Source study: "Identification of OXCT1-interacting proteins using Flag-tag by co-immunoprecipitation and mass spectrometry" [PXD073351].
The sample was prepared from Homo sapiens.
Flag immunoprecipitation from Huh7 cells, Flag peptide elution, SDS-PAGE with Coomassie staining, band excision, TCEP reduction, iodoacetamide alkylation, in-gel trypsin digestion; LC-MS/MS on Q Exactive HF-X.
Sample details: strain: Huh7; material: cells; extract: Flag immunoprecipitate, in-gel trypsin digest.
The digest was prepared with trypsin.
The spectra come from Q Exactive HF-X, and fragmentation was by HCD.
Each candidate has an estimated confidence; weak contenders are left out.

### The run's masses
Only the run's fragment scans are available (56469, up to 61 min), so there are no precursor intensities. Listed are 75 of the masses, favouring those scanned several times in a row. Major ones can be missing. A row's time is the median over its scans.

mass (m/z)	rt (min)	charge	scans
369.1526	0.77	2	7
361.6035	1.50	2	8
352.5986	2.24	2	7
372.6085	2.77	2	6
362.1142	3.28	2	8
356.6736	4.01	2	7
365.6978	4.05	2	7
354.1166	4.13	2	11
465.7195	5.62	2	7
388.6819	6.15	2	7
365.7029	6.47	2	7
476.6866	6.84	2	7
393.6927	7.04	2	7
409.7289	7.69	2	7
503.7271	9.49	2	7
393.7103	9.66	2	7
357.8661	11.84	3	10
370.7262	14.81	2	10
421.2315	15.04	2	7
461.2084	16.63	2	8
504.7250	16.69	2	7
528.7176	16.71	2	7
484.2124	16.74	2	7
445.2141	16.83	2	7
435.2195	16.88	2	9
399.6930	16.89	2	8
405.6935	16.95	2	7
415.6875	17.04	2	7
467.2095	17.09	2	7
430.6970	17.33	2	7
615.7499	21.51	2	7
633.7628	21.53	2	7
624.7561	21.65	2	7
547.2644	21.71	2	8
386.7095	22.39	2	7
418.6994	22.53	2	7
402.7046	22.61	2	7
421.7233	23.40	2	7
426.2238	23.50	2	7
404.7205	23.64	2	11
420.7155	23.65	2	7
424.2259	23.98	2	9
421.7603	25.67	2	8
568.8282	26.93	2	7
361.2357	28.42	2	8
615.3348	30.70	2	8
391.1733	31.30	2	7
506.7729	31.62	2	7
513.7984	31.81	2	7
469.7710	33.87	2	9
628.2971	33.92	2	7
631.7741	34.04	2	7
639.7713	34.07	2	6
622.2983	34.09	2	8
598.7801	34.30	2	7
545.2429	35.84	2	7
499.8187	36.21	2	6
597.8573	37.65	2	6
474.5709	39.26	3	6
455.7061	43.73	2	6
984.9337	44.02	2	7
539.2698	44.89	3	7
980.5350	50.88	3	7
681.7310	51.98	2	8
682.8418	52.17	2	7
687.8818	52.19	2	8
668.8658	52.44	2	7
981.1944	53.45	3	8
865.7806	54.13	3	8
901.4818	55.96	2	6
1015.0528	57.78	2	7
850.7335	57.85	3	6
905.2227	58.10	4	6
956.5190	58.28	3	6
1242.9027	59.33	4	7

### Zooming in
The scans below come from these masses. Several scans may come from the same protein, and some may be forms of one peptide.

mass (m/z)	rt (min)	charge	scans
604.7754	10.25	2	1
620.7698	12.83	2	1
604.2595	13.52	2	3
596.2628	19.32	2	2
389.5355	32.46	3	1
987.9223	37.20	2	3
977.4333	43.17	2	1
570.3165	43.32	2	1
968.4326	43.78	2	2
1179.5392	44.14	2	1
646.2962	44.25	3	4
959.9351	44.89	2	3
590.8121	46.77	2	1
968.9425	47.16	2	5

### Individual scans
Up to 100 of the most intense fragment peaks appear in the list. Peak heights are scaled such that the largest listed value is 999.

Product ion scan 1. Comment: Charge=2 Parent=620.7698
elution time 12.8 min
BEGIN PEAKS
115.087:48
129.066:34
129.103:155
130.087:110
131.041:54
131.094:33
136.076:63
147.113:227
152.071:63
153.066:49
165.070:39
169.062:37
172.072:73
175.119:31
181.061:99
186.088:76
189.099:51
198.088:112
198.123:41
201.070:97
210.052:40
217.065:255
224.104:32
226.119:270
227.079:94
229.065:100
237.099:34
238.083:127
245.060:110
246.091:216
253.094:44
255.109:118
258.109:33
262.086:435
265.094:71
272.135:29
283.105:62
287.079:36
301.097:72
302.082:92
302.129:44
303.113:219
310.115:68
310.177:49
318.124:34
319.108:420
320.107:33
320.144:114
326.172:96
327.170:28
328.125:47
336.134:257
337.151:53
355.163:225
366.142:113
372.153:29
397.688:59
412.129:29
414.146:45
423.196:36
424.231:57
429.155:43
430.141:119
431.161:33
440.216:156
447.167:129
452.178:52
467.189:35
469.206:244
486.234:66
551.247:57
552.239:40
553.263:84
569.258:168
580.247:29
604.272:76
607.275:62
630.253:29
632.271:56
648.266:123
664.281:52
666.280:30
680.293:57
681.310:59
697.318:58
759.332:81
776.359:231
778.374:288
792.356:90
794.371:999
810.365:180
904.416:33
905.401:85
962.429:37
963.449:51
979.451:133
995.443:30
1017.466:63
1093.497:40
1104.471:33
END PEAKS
Annotation: none made
Peptide matches: unidentified

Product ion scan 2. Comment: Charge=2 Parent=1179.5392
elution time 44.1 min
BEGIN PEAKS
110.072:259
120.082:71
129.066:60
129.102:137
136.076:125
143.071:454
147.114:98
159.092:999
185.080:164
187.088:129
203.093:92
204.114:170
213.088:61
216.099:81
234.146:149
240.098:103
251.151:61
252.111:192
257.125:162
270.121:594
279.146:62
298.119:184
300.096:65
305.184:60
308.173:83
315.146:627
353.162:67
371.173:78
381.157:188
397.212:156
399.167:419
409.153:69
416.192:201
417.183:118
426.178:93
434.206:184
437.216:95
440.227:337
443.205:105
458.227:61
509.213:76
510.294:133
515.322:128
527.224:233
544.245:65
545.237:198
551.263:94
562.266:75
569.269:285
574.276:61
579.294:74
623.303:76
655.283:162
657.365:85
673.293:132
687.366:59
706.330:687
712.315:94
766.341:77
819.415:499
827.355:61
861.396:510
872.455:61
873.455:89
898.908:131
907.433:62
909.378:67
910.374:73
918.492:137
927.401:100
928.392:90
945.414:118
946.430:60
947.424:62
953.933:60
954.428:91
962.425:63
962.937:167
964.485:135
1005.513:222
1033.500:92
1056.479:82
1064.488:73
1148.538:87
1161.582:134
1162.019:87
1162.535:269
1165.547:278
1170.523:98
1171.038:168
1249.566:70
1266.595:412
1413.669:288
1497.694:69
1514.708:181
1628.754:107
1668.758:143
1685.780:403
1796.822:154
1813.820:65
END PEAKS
Annotation: y2 +HN at 270.121, y4 +GL at 440.227, y5 +E at 569.269, y6 +H at 706.330, y7 +L at 819.415, y8 +V at 918.492, y9 +S at 1005.513, y10 +C(cam) at 1165.547, y11 +T at 1266.595, y12 +F at 1413.669, y13 +T at 1514.708, y14 +N at 1628.754, y15 +G at 1685.780, y16 +Q at 1813.820, y16^2 at 907.433, y18^2 +WQ at 1064.488, b3 +ETW at 417.183, b4 +Q at 545.237, b5 +Q at 673.293, b8 +GNT at 945.414, y2-H2O at 252.111, y5-H2O at 551.263, y10-H2O^2 at 574.276, y11-NH3 at 1249.566, y13-NH3 at 1497.694, y15-NH3 at 1668.758, y16-NH3 at 1796.822, y16-NH3^2 at 898.908, y17-NH3^2 at 962.937, b2-H2O at 213.088, b3-H2O at 399.167, b4-H2O at 527.224, b5-H2O at 655.283, b6-H2O at 712.315, b8-H2O at 927.401, b8-NH3 at 928.392, p-H2O^2 at 1170.523, p-NH3^2 at 1171.038, int(NT) at 216.099, int(LH) at 251.151, int(QQ) at 257.125, int(GLH) at 308.173, int(WQ) at 315.146, int(FTC(cam)) at 409.153, int(TWQ) at 416.192, int(LHEG) at 437.216, int(WQQ) at 443.205, H immonium at 110.072, F immonium at 120.082, W immonium at 159.092
Peptide matches:
  ETWQQGNTFTC(cam)SVLHEGLHN [high, 99%]

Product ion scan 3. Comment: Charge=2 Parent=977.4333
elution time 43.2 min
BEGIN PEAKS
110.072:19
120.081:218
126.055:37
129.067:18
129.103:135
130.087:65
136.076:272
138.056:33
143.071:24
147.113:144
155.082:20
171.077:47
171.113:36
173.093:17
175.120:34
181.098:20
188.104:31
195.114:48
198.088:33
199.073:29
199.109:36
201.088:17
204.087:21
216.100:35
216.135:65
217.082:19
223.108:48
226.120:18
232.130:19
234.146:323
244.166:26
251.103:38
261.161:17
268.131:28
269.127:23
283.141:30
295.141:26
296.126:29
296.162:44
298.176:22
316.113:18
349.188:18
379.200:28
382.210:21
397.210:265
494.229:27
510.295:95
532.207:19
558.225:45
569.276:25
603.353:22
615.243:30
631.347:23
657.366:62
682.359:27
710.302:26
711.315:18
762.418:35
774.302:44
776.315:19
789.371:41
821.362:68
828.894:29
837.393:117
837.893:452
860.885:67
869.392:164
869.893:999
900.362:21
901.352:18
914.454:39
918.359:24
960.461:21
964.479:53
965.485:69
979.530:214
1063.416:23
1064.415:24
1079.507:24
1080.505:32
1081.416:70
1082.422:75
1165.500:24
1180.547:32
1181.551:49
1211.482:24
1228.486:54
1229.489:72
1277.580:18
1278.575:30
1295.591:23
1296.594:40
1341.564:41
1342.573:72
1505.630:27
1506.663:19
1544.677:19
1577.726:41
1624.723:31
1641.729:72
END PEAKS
Annotation: none made
Peptide matches: no peptide assigned

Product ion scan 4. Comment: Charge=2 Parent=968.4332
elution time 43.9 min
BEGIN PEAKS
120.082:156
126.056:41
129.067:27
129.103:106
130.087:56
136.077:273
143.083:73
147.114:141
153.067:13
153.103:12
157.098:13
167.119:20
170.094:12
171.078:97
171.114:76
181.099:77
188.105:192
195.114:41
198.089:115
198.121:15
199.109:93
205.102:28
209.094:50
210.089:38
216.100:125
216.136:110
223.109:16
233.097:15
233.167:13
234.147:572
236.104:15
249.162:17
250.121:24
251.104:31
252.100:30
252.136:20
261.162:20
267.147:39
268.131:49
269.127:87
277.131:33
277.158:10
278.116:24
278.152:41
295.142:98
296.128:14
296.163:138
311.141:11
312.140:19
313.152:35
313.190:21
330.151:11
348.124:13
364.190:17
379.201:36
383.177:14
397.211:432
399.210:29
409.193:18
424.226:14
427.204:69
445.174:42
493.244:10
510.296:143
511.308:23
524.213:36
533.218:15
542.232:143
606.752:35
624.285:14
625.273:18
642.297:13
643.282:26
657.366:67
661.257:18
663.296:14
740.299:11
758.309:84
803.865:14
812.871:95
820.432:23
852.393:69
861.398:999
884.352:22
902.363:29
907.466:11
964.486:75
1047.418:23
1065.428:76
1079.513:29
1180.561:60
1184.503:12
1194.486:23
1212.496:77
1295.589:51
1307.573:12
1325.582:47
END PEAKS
Annotation: none made
Peptide matches: unidentified

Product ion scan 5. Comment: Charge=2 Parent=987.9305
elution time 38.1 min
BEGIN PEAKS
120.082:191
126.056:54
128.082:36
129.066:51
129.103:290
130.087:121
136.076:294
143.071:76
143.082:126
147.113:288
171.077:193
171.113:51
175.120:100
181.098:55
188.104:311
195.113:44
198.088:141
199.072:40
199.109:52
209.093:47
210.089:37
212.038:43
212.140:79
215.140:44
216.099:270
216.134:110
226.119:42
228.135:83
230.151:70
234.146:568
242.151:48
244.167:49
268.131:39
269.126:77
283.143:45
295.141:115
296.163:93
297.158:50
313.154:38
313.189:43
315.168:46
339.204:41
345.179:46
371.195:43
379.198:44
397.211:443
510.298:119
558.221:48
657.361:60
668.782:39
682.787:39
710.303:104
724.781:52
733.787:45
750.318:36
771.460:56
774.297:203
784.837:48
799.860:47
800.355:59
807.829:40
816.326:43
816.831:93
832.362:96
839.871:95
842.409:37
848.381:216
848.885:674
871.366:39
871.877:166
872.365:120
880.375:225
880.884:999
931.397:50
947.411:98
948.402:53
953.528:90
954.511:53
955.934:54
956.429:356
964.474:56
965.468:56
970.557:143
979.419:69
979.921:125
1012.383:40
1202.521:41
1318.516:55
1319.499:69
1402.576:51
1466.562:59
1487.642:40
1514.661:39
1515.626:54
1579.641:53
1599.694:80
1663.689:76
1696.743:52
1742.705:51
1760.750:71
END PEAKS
Annotation: y1 +K at 147.113, y2 +S at 234.146, y3 +Y at 397.211, y4 +L at 510.298, y5 +F at 657.361, y8 +GSY at 964.474, y10 +TD(na) at 1202.521, y15^2 at 880.375, b2 +NT at 216.099, b3 +P at 313.154, y1-H2O at 129.103, y1-NH3 at 130.087, y2-H2O at 216.134, y3-H2O at 379.198, y15-NH3 at 1742.705, y15-CH4SO^2 at 848.381, y15-H2O^2 at 871.366, y15-NH3^2 at 871.877, b2-H2O at 198.088, b2-NH3 at 199.072, b3-H2O at 295.141, a2 at 188.104, p-CH4SO^2 at 955.934, p-NH3^2 at 979.419, int(TPP) at 296.163, int(PPTM(ox)D) at 558.221, F immonium at 120.082, Y immonium at 136.076, p-NH3^2 13C at 979.921
Peptide matches:
  NTPPTM(ox)DTDGSYFLYSK with a sodium ion in place of a proton (+21.982 Da); the site is not settled [fairly high, 85%]
  NTPP(ox)TMDTDGSYFLYSK with a sodium ion in place of a proton (+21.982 Da) (unlocalised) [very low, 5%]

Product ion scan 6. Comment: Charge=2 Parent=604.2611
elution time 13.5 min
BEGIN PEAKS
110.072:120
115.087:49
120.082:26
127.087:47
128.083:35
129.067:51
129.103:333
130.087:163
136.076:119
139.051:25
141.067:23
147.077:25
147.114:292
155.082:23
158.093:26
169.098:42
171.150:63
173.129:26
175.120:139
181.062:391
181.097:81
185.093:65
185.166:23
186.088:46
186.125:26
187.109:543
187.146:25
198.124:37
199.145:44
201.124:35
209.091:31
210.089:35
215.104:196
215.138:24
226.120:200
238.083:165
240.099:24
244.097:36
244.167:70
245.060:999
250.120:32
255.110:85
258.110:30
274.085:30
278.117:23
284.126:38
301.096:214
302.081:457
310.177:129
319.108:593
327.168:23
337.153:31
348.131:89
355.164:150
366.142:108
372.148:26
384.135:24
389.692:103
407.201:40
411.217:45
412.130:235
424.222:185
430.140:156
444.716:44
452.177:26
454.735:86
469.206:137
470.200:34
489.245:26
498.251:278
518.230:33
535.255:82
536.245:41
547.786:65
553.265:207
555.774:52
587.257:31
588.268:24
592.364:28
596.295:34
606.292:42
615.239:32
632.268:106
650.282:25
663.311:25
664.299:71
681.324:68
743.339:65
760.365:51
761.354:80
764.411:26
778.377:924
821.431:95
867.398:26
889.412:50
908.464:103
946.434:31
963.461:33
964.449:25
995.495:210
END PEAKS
Annotation: y1 +K at 147.114, y2 +Y at 310.177, y3 +N at 424.222, y4 +E at 553.265, y5 +Q at 681.324, y6 +P at 778.377, y6^2 at 389.692, y8 +GQ at 963.461, b2 +M(ox)N(-nh3) at 245.060, b3 +G at 302.081, b4 +Q at 430.140, y1-H2O at 129.103, y1-NH3 at 130.087, y4-H2O at 535.255, y5-H2O at 663.311, y5-NH3 at 664.299, y6-H2O at 760.365, y6-NH3 at 761.354, y7-NH3 at 889.412, y7-H2O^2 at 444.716, y8-NH3 at 946.434, b2-CH4SO at 181.062, b3-CH4SO at 238.083, b4-CH4SO at 366.142, b4-H2O at 412.130, a3 at 274.085, int(GQ-CO) at 158.093, int(GQ) at 186.088, int(QP-CO) at 198.124, int(QP) at 226.120, int(QE-H2O) at 240.099, int(NY-CO) at 250.120, int(QE) at 258.110, int(NY) at 278.117, int(PQE-H2O) at 337.153, int(PQE) at 355.164, int(PQEN) at 469.206, int(PQENY) at 632.268, Y immonium at 136.076
Peptide matches:
  M(ox)N(-nh3)GQPQENYK [medium, 70%]
  M(ox)NGQ(-nh3)PQENYK [very low, 5%]
  anything else [very low, 25%]

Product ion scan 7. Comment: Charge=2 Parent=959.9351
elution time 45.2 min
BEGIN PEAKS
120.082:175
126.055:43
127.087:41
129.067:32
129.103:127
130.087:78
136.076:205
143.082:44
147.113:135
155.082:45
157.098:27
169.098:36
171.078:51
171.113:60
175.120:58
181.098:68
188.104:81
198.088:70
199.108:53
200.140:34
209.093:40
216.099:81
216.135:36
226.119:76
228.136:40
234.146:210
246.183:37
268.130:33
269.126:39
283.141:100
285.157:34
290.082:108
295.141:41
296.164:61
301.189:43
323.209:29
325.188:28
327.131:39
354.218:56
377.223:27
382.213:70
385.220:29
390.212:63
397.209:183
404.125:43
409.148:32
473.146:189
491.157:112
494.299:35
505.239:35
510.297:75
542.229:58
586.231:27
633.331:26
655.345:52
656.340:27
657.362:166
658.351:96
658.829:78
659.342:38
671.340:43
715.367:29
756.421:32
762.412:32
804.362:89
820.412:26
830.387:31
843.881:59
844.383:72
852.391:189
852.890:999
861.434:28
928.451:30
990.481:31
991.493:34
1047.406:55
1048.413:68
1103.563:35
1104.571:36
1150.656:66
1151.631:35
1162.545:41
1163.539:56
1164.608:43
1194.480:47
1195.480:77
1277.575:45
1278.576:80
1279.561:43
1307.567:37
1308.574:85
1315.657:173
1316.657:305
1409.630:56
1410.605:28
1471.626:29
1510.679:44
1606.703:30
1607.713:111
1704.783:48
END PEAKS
Annotation: y1 +K at 147.113, y2 +S at 234.146, y3 +Y at 397.209, y4 +L at 510.297, y5 +F at 657.362, y10 at 1162.545, y11 +D at 1277.575, y14 +PTM at 1606.703, y15^2 +P at 852.391, b2 +NT at 216.099, y1-H2O at 129.103, y1-NH3 at 130.087, y2-H2O at 216.135, y8-H2O at 928.451, y15-NH3^2 at 843.881, b2-H2O at 198.088, b3-H2O at 295.141, a2 at 188.104, a3 at 285.157, int(TPP) at 296.164, int(PPTMD) at 542.229, F immonium at 120.082, Y immonium at 136.076, y15-NH3^2 13C at 844.383, y10 13C at 1163.539
Peptide matches:
  NTPPTMDTDGS(-h2o)YFLYSK [low, 45%]
  NTPPTMDT(-h2o)DGSYFLYSK [very low, 20%]
  NTPPTMDTD(-h2o)GSYFLYSK [very low, 20%]
  anything else [very low, 15%]

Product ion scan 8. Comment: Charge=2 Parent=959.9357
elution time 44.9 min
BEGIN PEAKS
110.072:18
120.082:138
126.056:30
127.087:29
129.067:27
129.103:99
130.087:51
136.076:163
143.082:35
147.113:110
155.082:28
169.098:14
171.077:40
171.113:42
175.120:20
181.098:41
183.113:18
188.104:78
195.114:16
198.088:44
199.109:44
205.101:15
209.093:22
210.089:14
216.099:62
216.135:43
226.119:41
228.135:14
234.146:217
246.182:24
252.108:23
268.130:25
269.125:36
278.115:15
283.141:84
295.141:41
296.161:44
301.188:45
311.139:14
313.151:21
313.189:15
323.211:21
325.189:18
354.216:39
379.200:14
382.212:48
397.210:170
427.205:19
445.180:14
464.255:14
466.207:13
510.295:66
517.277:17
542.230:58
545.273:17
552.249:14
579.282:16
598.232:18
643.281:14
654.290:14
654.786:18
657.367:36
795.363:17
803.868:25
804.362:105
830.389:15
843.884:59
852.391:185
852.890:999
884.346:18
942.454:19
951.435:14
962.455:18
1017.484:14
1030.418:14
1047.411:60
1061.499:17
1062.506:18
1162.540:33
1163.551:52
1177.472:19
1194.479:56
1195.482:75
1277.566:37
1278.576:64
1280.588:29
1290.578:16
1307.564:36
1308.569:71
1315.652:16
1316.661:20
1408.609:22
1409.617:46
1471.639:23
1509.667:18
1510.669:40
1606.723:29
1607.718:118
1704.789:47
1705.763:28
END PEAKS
Compared with scan 5, the neutral mass is about 55.99 Da lighter. The peaks in common include scan 5's b2, b3, y1, y2, y3, y4 and y5. Shifted by that mass, divided by the ion's charge: that scan's y15^2 to 852.391.
Annotation: y1 +K at 147.113, y2 +S at 234.146, y3 +Y at 397.210, y4 +L at 510.295, y5 +F at 657.367, y9 at 1061.499, y10 +T at 1162.540, y11 +D at 1277.566, y12 +M at 1408.609, y13 +T at 1509.667, y14 +P at 1606.723, y14^2 at 803.868, y15^2 +P at 852.391, b2 +NT at 216.099, b3 +P at 313.151, b10 at 1030.418, y1-H2O at 129.103, y1-NH3 at 130.087, y2-H2O at 216.135, y3-H2O at 379.200, y15-NH3^2 at 843.884, b2-H2O at 198.088, b3-H2O at 295.141, a2 at 188.104, p-NH3^2 at 951.435, int(TPP) at 296.161, int(PPTM) at 427.205, int(PTMD) at 445.180, int(PPTMD) at 542.230, int(PPTMDT) at 643.281, F immonium at 120.082, Y immonium at 136.076, y9 13C at 1062.506
Peptide matches:
  NTPPTMDTDGS(-h2o)YFLYSK [medium, 70%]
  NTPPTMDTD(-h2o)GSYFLYSK [very low, 15%]
  anything else [very low, 15%]

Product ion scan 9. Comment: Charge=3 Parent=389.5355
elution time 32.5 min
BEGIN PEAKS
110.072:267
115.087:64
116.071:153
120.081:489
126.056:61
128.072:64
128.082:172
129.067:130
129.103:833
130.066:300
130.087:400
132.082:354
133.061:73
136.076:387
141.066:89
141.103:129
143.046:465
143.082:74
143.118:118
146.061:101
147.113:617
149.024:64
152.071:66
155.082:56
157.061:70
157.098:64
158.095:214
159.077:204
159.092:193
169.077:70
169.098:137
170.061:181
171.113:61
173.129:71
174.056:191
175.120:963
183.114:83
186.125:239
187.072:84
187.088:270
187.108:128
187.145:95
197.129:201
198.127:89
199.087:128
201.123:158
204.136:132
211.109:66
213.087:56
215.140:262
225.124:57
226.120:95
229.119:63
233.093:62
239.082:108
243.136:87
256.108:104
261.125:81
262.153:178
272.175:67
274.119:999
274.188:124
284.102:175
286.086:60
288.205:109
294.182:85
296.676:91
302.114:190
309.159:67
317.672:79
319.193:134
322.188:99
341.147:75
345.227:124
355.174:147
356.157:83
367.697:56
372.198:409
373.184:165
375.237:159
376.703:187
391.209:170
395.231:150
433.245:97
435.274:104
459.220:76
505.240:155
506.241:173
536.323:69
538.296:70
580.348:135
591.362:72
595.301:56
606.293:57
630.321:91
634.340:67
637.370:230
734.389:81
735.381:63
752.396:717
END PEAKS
Annotation: y1 +R at 175.120, y2 +V at 274.188, y3 +T at 375.237, y5 +YV at 637.370, y6 +D at 752.396, y6^2 at 376.703, b2 +EV at 229.119, y1-NH3 at 158.095, y6-H2O at 734.389, y6-H2O^2 at 367.697, b2-H2O at 211.109, a2 at 201.123, Y immonium at 136.076, W immonium at 159.092
Peptide matches:
  EVWDYVTVR [high, 98%]
Protein: Retinoid-inducible serine carboxypeptidase (SCPEP1, Q9HB40)

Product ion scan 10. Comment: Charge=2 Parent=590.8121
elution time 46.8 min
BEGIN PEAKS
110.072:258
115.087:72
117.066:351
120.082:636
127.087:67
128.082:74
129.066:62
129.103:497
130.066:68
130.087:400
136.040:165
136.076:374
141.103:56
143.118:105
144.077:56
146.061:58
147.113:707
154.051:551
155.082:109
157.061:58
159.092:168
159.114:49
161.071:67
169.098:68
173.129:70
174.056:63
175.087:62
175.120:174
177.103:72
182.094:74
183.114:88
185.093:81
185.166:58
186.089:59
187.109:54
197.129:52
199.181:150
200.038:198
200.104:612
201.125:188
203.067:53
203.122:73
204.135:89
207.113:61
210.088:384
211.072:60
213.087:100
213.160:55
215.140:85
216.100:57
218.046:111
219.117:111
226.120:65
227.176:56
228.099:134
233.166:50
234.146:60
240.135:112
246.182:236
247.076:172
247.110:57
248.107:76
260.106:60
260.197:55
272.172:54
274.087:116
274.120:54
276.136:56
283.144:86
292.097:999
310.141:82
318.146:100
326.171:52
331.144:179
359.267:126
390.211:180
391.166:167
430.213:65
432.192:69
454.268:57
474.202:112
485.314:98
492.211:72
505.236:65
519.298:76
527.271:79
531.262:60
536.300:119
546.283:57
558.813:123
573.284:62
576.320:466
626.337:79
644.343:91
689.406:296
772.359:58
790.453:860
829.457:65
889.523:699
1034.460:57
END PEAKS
Annotation: y1 +K at 147.113, y2 +V at 246.182, y3 +L at 359.267, y4 +C(cam) at 519.298, y5 +G at 576.320, y6 +L at 689.406, y7 +T at 790.453, b4 at 391.166, b5 +T at 492.211, y1-H2O at 129.103, y1-NH3 at 130.087, b2-H2O at 155.082, b5-H2O at 474.202, int(LGC(cam)) at 331.144, int(GC(cam)LV) at 430.213, int(TLGC(cam)) at 432.192
Peptide matches:
  TASMTLGC(cam)LVK [high, 99%]

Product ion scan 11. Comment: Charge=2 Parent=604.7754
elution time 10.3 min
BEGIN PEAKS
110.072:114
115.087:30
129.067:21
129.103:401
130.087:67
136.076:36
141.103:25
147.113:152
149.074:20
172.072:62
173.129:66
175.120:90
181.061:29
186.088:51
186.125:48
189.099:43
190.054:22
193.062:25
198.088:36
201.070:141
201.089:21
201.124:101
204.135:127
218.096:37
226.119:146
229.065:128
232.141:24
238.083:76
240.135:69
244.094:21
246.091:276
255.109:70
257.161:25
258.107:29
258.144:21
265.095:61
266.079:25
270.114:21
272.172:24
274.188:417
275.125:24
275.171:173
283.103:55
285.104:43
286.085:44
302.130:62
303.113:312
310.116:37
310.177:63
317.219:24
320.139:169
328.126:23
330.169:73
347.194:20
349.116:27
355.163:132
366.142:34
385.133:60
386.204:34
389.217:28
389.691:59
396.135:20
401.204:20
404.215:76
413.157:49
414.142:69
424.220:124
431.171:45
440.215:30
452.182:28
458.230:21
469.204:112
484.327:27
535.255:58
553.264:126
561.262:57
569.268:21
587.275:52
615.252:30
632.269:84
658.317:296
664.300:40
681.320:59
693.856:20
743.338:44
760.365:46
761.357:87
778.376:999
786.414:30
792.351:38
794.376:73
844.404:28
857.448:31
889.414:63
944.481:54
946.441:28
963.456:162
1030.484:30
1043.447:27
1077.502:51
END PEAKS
Annotation: y1 +K at 147.113, y2 +Y at 310.177, y3 +N at 424.220, y4 +E at 553.264, y5 +Q at 681.320, y6 +P at 778.376, y6^2 at 389.691, y8 +GQ at 963.456, y9 +N at 1077.502, b2 +MN at 246.091, b3 +G at 303.113, b4 +Q at 431.171, y1-H2O at 129.103, y1-NH3 at 130.087, y4-H2O at 535.255, y5-NH3 at 664.300, y6-H2O at 760.365, y7-NH3 at 889.414, b2-NH3 at 229.065, b3-H2O at 285.104, b3-NH3 at 286.085, b4-H2O at 413.157, b4-NH3 at 414.142, a2 at 218.096, int(NG) at 172.072, int(GQ) at 186.088, int(QP) at 226.119, int(EN) at 244.094, int(QE) at 258.107, int(PQE) at 355.163, int(PQEN) at 469.204, int(PQENY) at 632.269, Y immonium at 136.076
Peptide matches:
  MNGQPQENYK [high, 99%]

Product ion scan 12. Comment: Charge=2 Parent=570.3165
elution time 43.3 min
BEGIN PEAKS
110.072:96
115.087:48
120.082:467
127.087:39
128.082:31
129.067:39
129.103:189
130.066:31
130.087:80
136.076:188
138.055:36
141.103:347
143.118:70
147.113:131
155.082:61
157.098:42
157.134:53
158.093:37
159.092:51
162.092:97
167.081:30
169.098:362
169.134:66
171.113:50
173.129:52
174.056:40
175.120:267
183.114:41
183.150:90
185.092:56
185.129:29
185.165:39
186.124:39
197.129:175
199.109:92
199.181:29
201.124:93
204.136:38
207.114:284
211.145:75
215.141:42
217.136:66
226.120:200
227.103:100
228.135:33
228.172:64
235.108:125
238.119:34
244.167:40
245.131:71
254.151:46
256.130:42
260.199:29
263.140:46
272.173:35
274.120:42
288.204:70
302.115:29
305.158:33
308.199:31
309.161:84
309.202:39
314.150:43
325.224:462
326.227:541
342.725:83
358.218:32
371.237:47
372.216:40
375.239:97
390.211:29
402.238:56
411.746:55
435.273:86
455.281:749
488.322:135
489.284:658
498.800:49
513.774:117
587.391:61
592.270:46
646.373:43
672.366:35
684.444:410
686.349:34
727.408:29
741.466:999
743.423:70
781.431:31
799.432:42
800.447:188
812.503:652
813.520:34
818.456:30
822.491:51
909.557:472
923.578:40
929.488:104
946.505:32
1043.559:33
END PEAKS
Annotation: y1 +R at 175.120, y2 +L at 288.204, y3 +F at 435.273, y5 +PN at 646.373, y6 +P at 743.423, y6^2 at 372.216, y7 +G at 800.447, y8 +E at 929.488, y9^2 +P at 513.774, b2 +LP at 211.145, y1-NH3 at 158.093, a2 at 183.150, F immonium at 120.082
Peptide matches:
  LPEGPPNFLR [fairly high, 90%]
Protein: Huntingtin-interacting protein 1-related protein (HIP1R, O75146)

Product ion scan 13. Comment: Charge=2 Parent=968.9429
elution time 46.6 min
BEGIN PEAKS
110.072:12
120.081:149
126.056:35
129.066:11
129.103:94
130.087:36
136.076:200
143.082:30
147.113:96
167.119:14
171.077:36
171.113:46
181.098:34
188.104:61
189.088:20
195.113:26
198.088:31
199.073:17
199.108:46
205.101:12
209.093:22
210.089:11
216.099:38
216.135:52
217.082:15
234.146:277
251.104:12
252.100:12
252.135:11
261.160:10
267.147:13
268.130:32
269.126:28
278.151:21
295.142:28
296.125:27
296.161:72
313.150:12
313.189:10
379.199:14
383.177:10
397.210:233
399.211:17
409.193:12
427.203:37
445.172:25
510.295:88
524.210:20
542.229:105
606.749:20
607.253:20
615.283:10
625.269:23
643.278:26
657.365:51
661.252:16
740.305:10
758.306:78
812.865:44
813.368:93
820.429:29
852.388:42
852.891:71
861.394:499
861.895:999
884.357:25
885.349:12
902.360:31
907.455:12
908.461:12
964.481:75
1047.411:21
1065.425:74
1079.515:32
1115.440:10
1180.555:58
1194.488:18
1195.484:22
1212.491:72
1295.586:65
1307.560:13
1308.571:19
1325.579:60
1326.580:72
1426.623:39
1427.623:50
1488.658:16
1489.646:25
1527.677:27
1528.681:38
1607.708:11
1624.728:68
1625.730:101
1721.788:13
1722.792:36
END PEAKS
Compared with scan 5, the neutral mass is about 37.98 Da lighter. The peaks in common include scan 5's b2, b3, y1, y2, y3, y4, y5 and y8. Moved by the same mass, divided by the ion's charge: scan 5's y15^2 to 861.394.
Annotation: y1 +K at 147.113, y2 +S at 234.146, y3 +Y at 397.210, y4 +L at 510.295, y5 +F at 657.365, y6 +Y at 820.429, y7 +S at 907.455, y8 +G at 964.481, y9 +D at 1079.515, y10 +T at 1180.555, y11 +D at 1295.586, y12 +M at 1426.623, y13 +T at 1527.677, y14 +P at 1624.728, y14^2 at 812.865, y15 +P at 1721.788, y15^2 at 861.394, b2 +NT at 216.099, b3 +P at 313.150, y1-H2O at 129.103, y1-NH3 at 130.087, y2-H2O at 216.135, y3-H2O at 379.199, y14-NH3 at 1607.708, y15-H2O^2 at 852.388, b2-H2O at 198.088, b2-NH3 at 199.073, b3-H2O at 295.142, b3-NH3 at 296.125, b6-NH3 at 625.269, a2 at 188.104, int(PP-CO) at 167.119, int(TP-CO) at 171.113, int(TP-H2O) at 181.098, int(DT-CO) at 189.088, int(PP) at 195.113, int(TP) at 199.108, int(DT) at 217.082, int(SY) at 251.104, int(FL) at 261.160, int(TPP-H2O) at 278.151, int(TPP) at 296.161, int(PPTM) at 427.203, int(PPTMD) at 542.229, int(PPTMDT) at 643.278, int(PTMDTD) at 661.252, F immonium at 120.081, Y immonium at 136.076, y15-H2O^2 13C at 852.891, y15^2 13C at 861.895, y7 13C at 908.461, y12 13C at 1427.623, y13 13C at 1528.681, y14 13C at 1625.730
Peptide matches:
  NTPPTMDTDGSYFLYSK [high, 99%]

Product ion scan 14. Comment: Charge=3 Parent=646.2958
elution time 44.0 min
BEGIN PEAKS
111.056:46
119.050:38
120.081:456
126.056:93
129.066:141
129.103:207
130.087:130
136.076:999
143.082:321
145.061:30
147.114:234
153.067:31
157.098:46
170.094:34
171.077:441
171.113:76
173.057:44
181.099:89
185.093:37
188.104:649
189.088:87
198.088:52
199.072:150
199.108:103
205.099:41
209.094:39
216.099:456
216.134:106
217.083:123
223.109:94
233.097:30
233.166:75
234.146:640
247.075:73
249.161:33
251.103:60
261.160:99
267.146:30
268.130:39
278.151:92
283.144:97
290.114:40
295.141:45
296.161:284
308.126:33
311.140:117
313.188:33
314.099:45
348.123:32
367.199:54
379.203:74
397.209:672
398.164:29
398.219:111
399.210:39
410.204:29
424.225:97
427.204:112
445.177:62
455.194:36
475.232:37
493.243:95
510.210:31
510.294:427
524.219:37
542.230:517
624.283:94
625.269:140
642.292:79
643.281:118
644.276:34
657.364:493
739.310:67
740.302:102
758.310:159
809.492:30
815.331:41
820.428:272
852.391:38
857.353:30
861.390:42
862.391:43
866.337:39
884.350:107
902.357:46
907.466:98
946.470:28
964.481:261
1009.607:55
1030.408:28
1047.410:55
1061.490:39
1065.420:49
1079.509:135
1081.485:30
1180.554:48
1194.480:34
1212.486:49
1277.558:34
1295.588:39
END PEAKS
Same neutral mass as scan 13, in a different charge state, but 3 min earlier. The peaks in common include scan 13's y5, y6, y7, y8, y9, y10, y11 and y15^2.
Annotation: y1 +K at 147.114, y2 +S at 234.146, y3 +Y at 397.209, y3^2 at 199.108, y4 +L at 510.294, y5 +F at 657.364, y6 +Y at 820.428, y7 +S at 907.466, y8 +G at 964.481, y9 +D at 1079.509, y10 +T at 1180.554, y11 +D at 1295.588, y15^2 at 861.390, b2 +NT at 216.099, b4 +PP at 410.204, b6 +TM at 642.292, b10 at 1030.408, y1-H2O at 129.103, y1-NH3 at 130.087, y2-H2O at 216.134, y3-H2O at 379.203, y8-H2O at 946.470, y9-H2O at 1061.490, y15-H2O^2 at 852.391, b2-H2O at 198.088, b2-NH3 at 199.072, b3-H2O at 295.141, b5-H2O at 493.243, b6-H2O at 624.283, b6-NH3 at 625.269, b7-H2O at 739.310, b7-NH3 at 740.302, a2 at 188.104, int(GS) at 145.061, int(DG) at 173.057, int(DT-CO) at 189.088, int(TM-CO) at 205.099, int(DT) at 217.083, int(SY-CO) at 223.109, int(TM) at 233.097, int(FL-CO) at 233.166, int(MD) at 247.075, int(SY) at 251.103, int(FL) at 261.160, int(TPP-H2O) at 278.151, int(YF-CO) at 283.144, int(GSY-H2O) at 290.114, int(TPP) at 296.161, int(GSY) at 308.126, int(YF) at 311.140, int(TMD) at 348.123, int(YFL) at 424.225, int(PPTM) at 427.204, int(PTMD) at 445.177, int(GSYF) at 455.194, int(PPTMD) at 542.230, int(PPTMDT) at 643.281, F immonium at 120.081, Y immonium at 136.076
Peptide matches:
  NTPPTMDTDGSYFLYSK [high, 99%]

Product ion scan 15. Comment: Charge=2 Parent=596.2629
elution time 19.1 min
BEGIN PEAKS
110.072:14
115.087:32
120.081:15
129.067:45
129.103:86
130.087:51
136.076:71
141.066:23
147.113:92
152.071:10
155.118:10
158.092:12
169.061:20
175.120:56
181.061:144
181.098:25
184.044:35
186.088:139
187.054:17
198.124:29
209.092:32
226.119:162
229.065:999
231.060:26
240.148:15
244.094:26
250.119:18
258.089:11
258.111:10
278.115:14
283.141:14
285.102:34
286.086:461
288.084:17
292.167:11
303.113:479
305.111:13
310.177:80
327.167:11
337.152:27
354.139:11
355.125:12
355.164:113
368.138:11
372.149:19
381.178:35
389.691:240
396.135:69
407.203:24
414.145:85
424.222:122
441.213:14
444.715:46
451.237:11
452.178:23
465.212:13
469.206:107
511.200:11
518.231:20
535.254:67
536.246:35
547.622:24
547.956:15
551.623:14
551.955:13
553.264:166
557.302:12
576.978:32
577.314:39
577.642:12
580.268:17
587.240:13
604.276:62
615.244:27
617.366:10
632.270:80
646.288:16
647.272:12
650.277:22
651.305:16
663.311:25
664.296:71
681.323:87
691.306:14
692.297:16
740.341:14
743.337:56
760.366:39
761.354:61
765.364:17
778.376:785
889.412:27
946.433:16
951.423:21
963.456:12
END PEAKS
Against scan 11, the neutral mass is about 17.03 Da lighter. The peaks in common include scan 11's y1, y2, y3, y4, y5, y6, y6^2 and y8. Moved by the same mass: that scan's b2 to 229.065, b3 to 286.086, b4 to 414.145.
Annotation: y1 +K at 147.113, y2 +Y at 310.177, y3 +N at 424.222, y4 +E at 553.264, y5 +Q at 681.323, y6 +P at 778.376, y6^2 at 389.691, y8 +GQ at 963.456, b2 +MN(-nh3) at 229.065, b3 +G at 286.086, b4 +Q at 414.145, b5 +P at 511.200, y1-H2O at 129.103, y1-NH3 at 130.087, y2-H2O at 292.167, y4-H2O at 535.254, y5-H2O at 663.311, y5-NH3 at 664.296, y6-H2O at 760.366, y6-NH3 at 761.354, y6-NH3^2 at 381.178, y7-NH3 at 889.412, y7-H2O^2 at 444.715, y8-NH3 at 946.433, b4-H2O at 396.135, a3 at 258.089, int(GQ-CO) at 158.092, int(GQ) at 186.088, int(QP-CO) at 198.124, int(QP) at 226.119, int(EN) at 244.094, int(NY-CO) at 250.119, int(QE) at 258.111, int(NY) at 278.115, int(GQP) at 283.141, int(PQE-H2O) at 337.152, int(PQE) at 355.164, int(PQEN) at 469.206, int(PQENY) at 632.270, Y immonium at 136.076
Peptide matches:
  MN(-nh3)GQPQENYK [medium, 70%]
  anything else [very low, 30%]

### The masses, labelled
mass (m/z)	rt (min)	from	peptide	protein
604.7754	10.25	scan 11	MNGQPQENYK	-
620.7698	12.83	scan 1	unknown	-
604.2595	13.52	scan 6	M(ox)N(-nh3)GQPQENYK (uncertain)	-
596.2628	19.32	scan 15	MN(-nh3)GQPQENYK (uncertain)	-
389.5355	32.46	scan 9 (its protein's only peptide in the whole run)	EVWDYVTVR	SCPEP1 (rests on one peptide)
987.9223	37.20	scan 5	NTPPTM(ox)DTDGSYFLYSK with a sodium ion in place of a proton (+21.982 Da) (unlocalised) (site uncertain)	-
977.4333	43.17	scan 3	unknown	-
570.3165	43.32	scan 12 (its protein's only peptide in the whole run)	LPEGPPNFLR	HIP1R (rests on one peptide)
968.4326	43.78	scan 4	unknown	-
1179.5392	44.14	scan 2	ETWQQGNTFTC(cam)SVLHEGLHN	-
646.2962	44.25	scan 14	NTPPTMDTDGSYFLYSK	-
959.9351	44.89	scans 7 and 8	NTPPTMDTDGS(-h2o)YFLYSK (site uncertain)	-
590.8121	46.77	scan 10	TASMTLGC(cam)LVK	-
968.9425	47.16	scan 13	NTPPTMDTDGSYFLYSK	-